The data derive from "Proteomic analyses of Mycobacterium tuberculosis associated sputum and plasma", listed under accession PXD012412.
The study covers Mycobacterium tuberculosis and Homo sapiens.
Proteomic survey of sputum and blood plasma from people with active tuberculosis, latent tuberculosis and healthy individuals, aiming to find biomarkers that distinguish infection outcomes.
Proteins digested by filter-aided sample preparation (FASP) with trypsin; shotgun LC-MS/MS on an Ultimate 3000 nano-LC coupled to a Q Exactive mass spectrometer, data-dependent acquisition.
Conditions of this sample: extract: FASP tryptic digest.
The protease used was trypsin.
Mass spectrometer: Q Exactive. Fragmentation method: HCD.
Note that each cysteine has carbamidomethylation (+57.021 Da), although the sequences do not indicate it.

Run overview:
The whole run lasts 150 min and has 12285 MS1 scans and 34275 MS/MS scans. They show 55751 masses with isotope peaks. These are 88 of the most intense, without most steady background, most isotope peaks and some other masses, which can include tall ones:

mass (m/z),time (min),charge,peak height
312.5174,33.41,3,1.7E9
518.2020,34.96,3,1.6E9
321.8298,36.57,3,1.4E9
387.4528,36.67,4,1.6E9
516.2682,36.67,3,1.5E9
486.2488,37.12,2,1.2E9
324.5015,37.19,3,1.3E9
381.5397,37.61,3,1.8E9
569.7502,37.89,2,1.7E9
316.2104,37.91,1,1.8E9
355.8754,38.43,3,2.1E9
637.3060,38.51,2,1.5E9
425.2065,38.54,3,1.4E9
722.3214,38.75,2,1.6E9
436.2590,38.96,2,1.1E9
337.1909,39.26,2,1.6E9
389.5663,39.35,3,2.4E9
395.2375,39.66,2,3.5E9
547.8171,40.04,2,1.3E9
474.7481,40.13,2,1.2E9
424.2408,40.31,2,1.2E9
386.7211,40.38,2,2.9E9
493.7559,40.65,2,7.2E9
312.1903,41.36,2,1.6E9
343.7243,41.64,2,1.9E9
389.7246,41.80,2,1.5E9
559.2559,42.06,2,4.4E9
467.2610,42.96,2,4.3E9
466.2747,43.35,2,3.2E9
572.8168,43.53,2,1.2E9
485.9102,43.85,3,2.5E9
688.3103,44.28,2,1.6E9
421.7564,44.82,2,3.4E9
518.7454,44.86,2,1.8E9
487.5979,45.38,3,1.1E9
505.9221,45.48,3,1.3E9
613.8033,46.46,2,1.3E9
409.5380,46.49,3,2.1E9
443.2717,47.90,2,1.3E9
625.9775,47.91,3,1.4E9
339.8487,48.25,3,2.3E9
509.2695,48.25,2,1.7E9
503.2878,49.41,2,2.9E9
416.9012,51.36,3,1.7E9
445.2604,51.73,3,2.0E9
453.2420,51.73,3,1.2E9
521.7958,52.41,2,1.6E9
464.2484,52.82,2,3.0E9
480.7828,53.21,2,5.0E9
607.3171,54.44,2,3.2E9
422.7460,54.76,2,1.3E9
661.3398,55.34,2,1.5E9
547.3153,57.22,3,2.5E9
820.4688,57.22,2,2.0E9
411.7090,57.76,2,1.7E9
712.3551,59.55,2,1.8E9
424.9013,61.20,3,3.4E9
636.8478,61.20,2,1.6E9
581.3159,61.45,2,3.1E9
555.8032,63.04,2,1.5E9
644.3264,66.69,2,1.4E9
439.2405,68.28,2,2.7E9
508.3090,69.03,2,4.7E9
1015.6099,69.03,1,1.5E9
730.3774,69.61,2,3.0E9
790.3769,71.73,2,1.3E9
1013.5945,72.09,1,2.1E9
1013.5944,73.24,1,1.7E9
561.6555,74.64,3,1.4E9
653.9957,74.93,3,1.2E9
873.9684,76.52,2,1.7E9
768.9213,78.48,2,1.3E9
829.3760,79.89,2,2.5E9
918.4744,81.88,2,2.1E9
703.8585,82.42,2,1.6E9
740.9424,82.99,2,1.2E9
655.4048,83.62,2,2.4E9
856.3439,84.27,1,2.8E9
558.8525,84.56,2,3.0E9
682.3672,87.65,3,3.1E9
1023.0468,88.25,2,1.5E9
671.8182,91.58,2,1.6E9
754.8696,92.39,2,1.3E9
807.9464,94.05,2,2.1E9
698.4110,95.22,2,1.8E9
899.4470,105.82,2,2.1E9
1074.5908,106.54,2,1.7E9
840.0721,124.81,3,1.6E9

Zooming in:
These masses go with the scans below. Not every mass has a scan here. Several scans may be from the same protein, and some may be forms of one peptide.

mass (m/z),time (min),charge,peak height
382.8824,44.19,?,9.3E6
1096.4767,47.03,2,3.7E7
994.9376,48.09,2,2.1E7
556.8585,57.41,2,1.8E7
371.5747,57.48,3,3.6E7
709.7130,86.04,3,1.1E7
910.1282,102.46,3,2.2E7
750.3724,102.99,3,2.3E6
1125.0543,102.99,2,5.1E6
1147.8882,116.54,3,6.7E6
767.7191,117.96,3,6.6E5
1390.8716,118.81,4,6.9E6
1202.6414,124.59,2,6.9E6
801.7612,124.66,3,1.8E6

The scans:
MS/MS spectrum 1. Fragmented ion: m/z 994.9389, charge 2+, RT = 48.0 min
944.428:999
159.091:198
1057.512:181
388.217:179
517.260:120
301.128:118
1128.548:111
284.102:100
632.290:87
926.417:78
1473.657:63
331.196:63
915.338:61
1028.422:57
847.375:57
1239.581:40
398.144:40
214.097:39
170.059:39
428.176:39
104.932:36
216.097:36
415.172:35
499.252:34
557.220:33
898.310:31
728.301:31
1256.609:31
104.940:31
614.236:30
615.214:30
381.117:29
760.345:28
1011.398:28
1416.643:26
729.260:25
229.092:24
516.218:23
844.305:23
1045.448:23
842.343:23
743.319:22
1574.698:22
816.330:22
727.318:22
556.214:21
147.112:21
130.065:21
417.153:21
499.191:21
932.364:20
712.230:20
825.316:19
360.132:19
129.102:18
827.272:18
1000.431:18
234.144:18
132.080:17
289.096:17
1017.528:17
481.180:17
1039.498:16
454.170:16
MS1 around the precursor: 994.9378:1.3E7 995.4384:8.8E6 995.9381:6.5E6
Peak assignments:
147.112 → y1
234.144 → y2
331.196 → y3
388.217 → y4
517.260 → y5
632.290 → y6
760.345 → y7
847.375 → y8
944.428 → y9
1057.512 → y10
1128.548 → y11
1256.609 → y12
1416.643 → y13
1473.657 → y14
1574.698 → y15
301.128 → b2
415.172 → b3
516.218 → b4
932.364 → b8
1045.448 → b9
129.102 → y1-H2O
499.252 → y5-H2O
743.319 → y7-NH3
926.417 → y9-H2O
1039.498 → y10-H2O
1239.581 → y12-NH3
284.102 → b2-NH3
398.144 → b3-NH3
499.191 → b4-NH3
556.214 → b5-NH3
844.305 → b7-NH3
915.338 → b8-NH3
1028.422 → b9-NH3
216.097 → int(NT)
229.092 → int(NN)
289.096 → int(CQ)
360.132 → int(CQA)
417.153 → int(GCQA)
428.176 → int(PSQD)
557.220 → int(PSQDE)
614.236 → int(PSQDEG)
159.091 → immonium W
Putative peptide: WNNTGCQALPSQDEGPSK
Match confidence: 0.99

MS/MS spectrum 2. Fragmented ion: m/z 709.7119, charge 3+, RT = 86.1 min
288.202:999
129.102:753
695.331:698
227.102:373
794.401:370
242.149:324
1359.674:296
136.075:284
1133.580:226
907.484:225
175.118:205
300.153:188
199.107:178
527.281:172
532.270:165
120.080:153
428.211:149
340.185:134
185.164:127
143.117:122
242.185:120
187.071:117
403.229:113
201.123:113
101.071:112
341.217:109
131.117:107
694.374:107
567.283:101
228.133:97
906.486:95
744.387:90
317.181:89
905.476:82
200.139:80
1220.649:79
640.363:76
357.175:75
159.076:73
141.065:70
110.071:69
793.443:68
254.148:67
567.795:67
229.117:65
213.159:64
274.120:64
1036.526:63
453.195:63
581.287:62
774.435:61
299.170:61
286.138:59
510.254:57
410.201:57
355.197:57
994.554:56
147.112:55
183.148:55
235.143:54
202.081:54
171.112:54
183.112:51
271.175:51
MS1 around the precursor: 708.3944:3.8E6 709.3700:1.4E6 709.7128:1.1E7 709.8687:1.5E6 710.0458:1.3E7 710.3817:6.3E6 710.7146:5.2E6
Peak assignments:
175.118 → y1
288.202 → y2
403.229 → y3
532.270 → y4
695.331 → y5
794.401 → y6
907.484 → y7
1036.526 → y8
1133.580 → y9
1359.674 → y11
744.387 → y12 2+
187.071 → b2
300.153 → b3
428.211 → b4
527.281 → b5
640.363 → b6
994.554 → b9
1220.649 → b11
271.175 → y2-NH3
410.201 → b4-H2O
510.254 → b5-NH3
159.076 → a2
185.164 → int(VL-CO)
199.107 → int(PE-CO)
200.139 → int(QV-CO)
201.123 → int(DL-CO)
213.159 → int(VL)
227.102 → int(PE)
228.133 → int(QV)
229.117 → int(DL)
242.149 → int(LQ)
242.185 → int(LK)
340.185 → int(PEL)
341.217 → int(LQV)
355.197 → int(KPE)
357.175 → int(DLQ)
453.195 → int(PEPE)
101.071 → immonium Q
136.075 → immonium Y
Putative peptide: ADLQVLKPEPELVYEDLR
Match confidence: 0.99

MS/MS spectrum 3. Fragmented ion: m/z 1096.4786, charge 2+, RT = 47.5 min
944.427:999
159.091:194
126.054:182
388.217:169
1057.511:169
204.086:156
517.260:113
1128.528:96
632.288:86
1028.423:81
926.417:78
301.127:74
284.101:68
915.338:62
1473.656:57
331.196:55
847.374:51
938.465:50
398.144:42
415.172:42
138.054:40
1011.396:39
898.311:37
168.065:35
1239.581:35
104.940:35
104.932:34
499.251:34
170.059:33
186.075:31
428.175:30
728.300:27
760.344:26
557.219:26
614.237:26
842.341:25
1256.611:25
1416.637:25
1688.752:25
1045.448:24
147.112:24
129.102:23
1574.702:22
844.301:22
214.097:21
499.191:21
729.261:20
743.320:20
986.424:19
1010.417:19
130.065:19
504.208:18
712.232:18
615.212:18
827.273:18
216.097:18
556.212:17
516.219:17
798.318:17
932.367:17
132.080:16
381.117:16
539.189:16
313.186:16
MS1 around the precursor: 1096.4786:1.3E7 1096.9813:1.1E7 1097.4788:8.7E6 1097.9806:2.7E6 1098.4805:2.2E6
Peak assignments:
147.112 → y1
331.196 → y3
388.217 → y4
517.260 → y5
632.288 → y6
760.344 → y7
847.374 → y8
944.427 → y9
1057.511 → y10
1256.611 → y12
1416.637 → y13
1473.656 → y14
301.127 → b2
415.172 → b3
129.102 → y1-H2O
313.186 → y3-H2O
499.251 → y5-H2O
743.320 → y7-NH3
926.417 → y9-H2O
1239.581 → y12-NH3
284.101 → b2-NH3
398.144 → b3-NH3
216.097 → int(SQ)
428.175 → int(PSQD)
557.219 → int(PSQDE)
614.237 → int(PSQDEG)
159.091 → immonium W
Putative peptide: WNNT(hexnac)GCQALPSQDEGPSK
Match confidence: 0.45

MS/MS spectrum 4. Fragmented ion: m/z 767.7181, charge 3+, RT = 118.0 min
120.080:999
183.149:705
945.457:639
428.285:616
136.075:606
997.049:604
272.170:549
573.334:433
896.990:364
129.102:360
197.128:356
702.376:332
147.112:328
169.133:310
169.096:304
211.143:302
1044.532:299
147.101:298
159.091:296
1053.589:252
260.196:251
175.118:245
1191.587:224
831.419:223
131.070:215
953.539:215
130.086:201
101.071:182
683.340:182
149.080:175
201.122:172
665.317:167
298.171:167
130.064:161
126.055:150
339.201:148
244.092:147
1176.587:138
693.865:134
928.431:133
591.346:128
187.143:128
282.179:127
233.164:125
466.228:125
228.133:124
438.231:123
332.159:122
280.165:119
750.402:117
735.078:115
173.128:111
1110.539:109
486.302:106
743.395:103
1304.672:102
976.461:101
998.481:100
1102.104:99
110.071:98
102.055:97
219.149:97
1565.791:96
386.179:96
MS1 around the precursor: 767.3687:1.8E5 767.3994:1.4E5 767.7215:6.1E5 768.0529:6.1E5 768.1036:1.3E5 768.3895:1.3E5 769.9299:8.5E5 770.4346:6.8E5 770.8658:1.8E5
Peak assignments:
175.118 → y1
272.170 → y2
486.302 → y4
573.334 → y5
702.376 → y6
831.419 → y7
945.457 → y8
1044.532 → y9
1191.587 → y10
1304.672 → y11
683.340 → b7
1110.539 → b10
928.431 → y8-NH3
466.228 → b5-H2O
665.317 → b7-H2O
102.055 → a1
339.201 → int(PIQ)
386.179 → int(QAW)
101.071 → immonium Q
120.080 → immonium F
159.091 → immonium W
Putative peptide: EGSPIQAWQLFVNEESTIPR
Match confidence: 0.99

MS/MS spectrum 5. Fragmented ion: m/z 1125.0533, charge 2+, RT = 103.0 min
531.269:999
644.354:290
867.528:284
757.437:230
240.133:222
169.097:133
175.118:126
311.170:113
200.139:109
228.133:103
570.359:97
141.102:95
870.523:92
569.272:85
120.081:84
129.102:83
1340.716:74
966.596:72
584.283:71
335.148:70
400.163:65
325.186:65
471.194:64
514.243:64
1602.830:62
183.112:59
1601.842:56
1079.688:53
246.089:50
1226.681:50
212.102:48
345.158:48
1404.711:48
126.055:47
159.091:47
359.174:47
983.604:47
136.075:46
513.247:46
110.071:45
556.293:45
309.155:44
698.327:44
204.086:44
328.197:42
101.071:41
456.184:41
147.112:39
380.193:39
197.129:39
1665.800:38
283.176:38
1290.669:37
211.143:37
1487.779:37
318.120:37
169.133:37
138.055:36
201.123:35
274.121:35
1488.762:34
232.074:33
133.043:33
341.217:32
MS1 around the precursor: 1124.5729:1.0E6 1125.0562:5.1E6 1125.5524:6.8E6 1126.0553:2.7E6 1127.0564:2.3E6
Peak assignments:
175.118 → y1
335.148 → y2
531.269 → y4
644.354 → y5
757.437 → y6
870.523 → y7
983.604 → y8
1290.669 → y10
1404.711 → y11
169.097 → b2
240.133 → b3
311.170 → b4
584.283 → b6
698.327 → b7
318.120 → y2-NH3
514.243 → y4-NH3
1340.716 → y11-CH4SO
1487.779 → y12-CH4SO
141.102 → a2
283.176 → a4
556.293 → a6
169.133 → int(PV-CO)
197.129 → int(PV)
200.139 → int(LN-CO)
211.143 → int(LP)
228.133 → int(LN)
232.074 → int(AC)
274.121 → int(CL)
345.158 → int(ACL)
400.163 → int(PAAC)
513.247 → int(PAACL)
120.081 → immonium F
133.043 → immonium C(cam)
Putative peptide: APAACLNFNCM(ox)LILLPVCR
Match confidence: 0.99

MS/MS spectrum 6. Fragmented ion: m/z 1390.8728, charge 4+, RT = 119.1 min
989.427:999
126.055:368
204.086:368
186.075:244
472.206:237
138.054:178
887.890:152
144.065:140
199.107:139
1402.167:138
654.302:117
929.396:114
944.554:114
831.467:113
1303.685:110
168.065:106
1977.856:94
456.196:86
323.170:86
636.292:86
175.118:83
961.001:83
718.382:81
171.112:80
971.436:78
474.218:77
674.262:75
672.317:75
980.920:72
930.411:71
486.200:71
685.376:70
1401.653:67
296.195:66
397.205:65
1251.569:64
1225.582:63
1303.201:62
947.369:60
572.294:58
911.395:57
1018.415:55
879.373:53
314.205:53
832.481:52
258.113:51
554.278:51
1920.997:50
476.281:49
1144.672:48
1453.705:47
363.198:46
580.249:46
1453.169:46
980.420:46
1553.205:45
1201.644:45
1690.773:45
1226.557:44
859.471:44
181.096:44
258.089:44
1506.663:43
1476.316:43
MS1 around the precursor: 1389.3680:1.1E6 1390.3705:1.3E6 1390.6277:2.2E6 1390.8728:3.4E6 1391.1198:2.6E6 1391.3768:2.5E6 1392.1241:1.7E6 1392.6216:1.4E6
Peak assignments:
175.118 → y1
363.198 → y3
476.281 → y4
718.382 → y6
831.467 → y7
944.554 → y8
1144.672 → y10
859.471 → y16 2+
314.205 → b3
685.376 → b6
296.195 → b3-H2O
138.054 → HexNAc fragment oxonium
144.065 → HexNAc fragment oxonium
168.065 → HexNAc-2H2O oxonium
186.075 → HexNAc-H2O oxonium
204.086 → HexNAc oxonium
1201.644 → Y0 2+
1303.201 → Y1 2+
Putative peptide: LSLLEEPGNGTFTVILNQLTSR, glycosylated (about 3156 Da of glycan, composition uncertain), taking the precursor as the M+2 isotope peak
Match confidence: 0.90

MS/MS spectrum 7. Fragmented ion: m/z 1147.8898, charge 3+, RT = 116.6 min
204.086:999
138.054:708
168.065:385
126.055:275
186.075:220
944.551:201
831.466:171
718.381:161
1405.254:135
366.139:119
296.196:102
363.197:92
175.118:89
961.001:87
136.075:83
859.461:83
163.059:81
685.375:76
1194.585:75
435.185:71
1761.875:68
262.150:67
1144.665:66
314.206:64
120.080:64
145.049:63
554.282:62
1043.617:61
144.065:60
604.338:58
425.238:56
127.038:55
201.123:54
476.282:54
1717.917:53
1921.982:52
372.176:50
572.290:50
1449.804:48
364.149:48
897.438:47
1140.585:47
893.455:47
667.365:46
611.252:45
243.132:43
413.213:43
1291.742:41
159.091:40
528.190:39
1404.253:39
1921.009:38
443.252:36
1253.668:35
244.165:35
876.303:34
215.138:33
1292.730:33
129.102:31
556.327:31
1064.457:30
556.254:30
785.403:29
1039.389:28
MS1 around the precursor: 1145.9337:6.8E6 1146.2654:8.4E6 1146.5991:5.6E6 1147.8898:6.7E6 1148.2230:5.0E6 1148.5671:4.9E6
Peak assignments: nothing assigned
Putative peptide: unknown

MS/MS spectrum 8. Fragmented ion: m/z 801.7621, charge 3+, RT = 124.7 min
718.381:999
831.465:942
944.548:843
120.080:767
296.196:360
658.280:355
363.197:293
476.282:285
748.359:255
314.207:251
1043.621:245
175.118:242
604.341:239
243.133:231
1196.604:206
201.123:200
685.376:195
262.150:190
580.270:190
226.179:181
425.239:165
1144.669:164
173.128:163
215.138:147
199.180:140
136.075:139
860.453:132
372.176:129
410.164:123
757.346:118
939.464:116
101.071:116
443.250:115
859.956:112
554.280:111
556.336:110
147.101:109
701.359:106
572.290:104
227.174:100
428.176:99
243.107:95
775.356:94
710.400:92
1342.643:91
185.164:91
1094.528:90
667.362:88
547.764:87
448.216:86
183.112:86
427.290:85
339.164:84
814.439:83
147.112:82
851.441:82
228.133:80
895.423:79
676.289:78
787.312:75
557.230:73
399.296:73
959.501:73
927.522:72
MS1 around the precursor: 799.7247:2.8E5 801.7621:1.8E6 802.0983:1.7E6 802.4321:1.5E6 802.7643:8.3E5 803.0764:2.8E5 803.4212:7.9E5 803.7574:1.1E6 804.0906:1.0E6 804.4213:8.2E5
Peak assignments:
175.118 → y1
262.150 → y2
363.197 → y3
476.282 → y4
604.341 → y5
718.381 → y6
831.465 → y7
944.548 → y8
1043.621 → y9
1144.669 → y10
859.956 → y16 2+
201.123 → b2
314.207 → b3
427.290 → b4
556.336 → b5
685.376 → b6
701.359 → y6-NH3
814.439 → y7-NH3
927.522 → y8-NH3
851.441 → y16-NH3 2+
183.112 → b2-H2O
296.196 → b3-H2O
667.362 → b6-H2O
1094.528 → b11-H2O
1342.643 → b13-H2O
173.128 → a2
399.296 → a4
199.180 → int(LL-CO)
215.138 → int(LT)
227.174 → int(LL)
228.133 → int(LN)
243.107 → int(NQ)
243.133 → int(LE)
372.176 → int(LEE)
428.176 → int(PGN(deam)GT)
443.250 → int(SLLE)
101.071 → immonium Q
120.080 → immonium F
860.453 → y16 2+ 13C
Putative peptide: LSLLEEPGN(deam)GTFTVILNQLTSR
Match confidence: 0.90

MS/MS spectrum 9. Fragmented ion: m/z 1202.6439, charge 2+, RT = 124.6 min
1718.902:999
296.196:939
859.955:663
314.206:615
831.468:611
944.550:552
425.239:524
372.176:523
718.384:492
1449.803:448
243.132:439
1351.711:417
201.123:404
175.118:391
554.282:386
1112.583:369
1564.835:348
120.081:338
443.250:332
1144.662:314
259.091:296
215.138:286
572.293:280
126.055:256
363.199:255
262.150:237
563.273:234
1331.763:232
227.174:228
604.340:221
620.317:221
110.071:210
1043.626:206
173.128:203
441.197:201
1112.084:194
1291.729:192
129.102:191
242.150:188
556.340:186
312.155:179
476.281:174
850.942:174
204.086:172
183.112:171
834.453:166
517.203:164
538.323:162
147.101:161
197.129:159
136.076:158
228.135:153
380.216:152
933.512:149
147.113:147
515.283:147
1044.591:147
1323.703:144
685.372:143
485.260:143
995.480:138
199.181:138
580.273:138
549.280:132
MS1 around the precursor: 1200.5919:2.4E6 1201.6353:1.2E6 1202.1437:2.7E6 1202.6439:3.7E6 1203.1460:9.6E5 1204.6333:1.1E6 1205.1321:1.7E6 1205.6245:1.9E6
Peak assignments:
175.118 → y1
262.150 → y2
363.199 → y3
476.281 → y4
604.340 → y5
718.384 → y6
831.468 → y7
944.550 → y8
1043.626 → y9
1144.662 → y10
1291.729 → y11
1449.803 → y13
1564.835 → y14
1718.902 → y16
859.955 → y16 2+
201.123 → b2
314.206 → b3
556.340 → b5
685.372 → b6
850.942 → y16-H2O 2+
183.112 → b2-H2O
296.196 → b3-H2O
538.323 → b5-H2O
173.128 → a2
197.129 → int(LT-H2O)
199.181 → int(LL-CO)
215.138 → int(LT)
227.174 → int(LL)
228.135 → int(LN)
242.150 → int(QL)
243.132 → int(LE)
259.091 → int(EE)
372.176 → int(LEE)
443.250 → int(SLLE)
485.260 → int(LLEE)
120.081 → immonium F
Putative peptide: LSLLEEPGN(deam)GTFTVILNQLTSR at M+1
Match confidence: 0.90

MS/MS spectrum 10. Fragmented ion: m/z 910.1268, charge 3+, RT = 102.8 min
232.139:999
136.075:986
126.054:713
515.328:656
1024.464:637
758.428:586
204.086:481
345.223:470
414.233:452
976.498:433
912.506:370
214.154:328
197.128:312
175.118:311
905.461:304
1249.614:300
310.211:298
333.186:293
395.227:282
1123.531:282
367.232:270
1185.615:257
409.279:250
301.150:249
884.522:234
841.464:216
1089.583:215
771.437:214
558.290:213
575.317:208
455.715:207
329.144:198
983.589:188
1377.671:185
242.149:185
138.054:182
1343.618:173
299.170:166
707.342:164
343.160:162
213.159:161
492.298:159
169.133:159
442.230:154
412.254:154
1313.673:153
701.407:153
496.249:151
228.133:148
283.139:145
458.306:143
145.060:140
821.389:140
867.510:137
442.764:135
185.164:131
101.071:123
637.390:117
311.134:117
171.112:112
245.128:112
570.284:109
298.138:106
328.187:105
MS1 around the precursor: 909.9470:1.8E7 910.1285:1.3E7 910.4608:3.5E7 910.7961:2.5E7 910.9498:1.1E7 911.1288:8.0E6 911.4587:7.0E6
Peak assignments:
175.118 → y1
232.139 → y2
333.186 → y3
496.249 → y4
707.342 → y6
1024.464 → y7
1123.531 → y8
1343.618 → y10
242.149 → b2
299.170 → b3
412.254 → b4
575.317 → b5
771.437 → b7
884.522 → b8
983.589 → b9
395.227 → b4-NH3
558.290 → b5-NH3
101.071 → a1
214.154 → a2
310.211 → int(PVL)
328.187 → int(VID)
409.279 → int(PVLV)
637.390 → int(PVLVID)
136.075 → immonium Y
Putative peptide: QIGLYPVLVIDSSGYVN(hexnac)PNYTGR
Match confidence: 0.80
Not ruled out: QIGLYPVLVIDSSGYVNPN(hexnac)YTGR, 0.10
The peaks do not settle the modification site.

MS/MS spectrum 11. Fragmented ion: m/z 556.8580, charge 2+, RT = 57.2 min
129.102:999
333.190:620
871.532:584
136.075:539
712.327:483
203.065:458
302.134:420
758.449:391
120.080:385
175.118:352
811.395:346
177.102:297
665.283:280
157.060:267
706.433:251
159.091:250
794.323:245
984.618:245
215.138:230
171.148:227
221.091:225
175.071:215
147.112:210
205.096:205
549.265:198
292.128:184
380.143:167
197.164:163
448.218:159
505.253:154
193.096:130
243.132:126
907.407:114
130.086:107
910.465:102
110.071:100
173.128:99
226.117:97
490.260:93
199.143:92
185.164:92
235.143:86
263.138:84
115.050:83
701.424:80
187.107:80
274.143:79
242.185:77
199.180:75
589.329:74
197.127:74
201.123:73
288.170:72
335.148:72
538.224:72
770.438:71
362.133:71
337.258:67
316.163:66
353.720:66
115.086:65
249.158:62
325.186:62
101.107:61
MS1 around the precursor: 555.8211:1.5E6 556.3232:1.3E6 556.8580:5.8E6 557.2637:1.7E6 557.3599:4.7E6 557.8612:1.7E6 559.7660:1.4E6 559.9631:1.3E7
Peak assignments:
175.118 → y1
701.424 → y7
758.449 → y8
871.532 → y9
984.618 → y10
242.185 → b2
337.258 → b3-H2O
101.107 → a1
Putative peptide: KLLGSALALAR
Match confidence: 0.90
Probable co-eluting peptide: SDVVYTDWK (2+), giving y1 147.112, b2 203.065, b3 302.134, y2 333.190, y3 448.218, y4 549.265, y5 712.327, y6 811.395, y7 910.465

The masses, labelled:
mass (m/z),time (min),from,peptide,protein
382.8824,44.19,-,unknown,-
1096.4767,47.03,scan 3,WNNT(hexnac)GCQALPSQDEGPSK (only a guess),"PIGR, if the peptide is right"
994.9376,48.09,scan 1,WNNTGCQALPSQDEGPSK,PIGR
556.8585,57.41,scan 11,KLLGSALALAR,CYBB
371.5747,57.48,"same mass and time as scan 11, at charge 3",KLLGSALALAR,CYBB
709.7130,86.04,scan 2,ADLQVLKPEPELVYEDLR,PIGR
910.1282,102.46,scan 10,QIGLYPVLVIDSSGYVN(hexnac)PNYTGR (site uncertain),PIGR
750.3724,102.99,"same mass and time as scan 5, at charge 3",APAACLNFNCM(ox)LILLPVCR,CYBB
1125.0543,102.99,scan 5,APAACLNFNCM(ox)LILLPVCR,CYBB
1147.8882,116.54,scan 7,unknown,-
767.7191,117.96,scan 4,EGSPIQAWQLFVNEESTIPR,PIGR
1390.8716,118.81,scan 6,"LSLLEEPGNGTFTVILNQLTSR carrying about 3156 Da of N-glycan of unsettled composition, taking the precursor as the M+2 isotope peak",PIGR
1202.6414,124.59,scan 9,LSLLEEPGN(deam)GTFTVILNQLTSR at M+1,PIGR
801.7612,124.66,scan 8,LSLLEEPGN(deam)GTFTVILNQLTSR,PIGR

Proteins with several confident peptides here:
- Scans 1, 2, 4, 6, 8, 9 and 10: 5 peptides of Polymeric immunoglobulin receptor (PIGR, P01833). These scans cover residues 168-190, 233-250, 335-354, 413-434 and 498-515 of its 764 residues. Scan 3 may belong here too.
- Scans 5 and 11: 2 peptides of NADPH oxidase 2 (CYBB, P04839). These scans cover residues 44-73 of its 570 residues.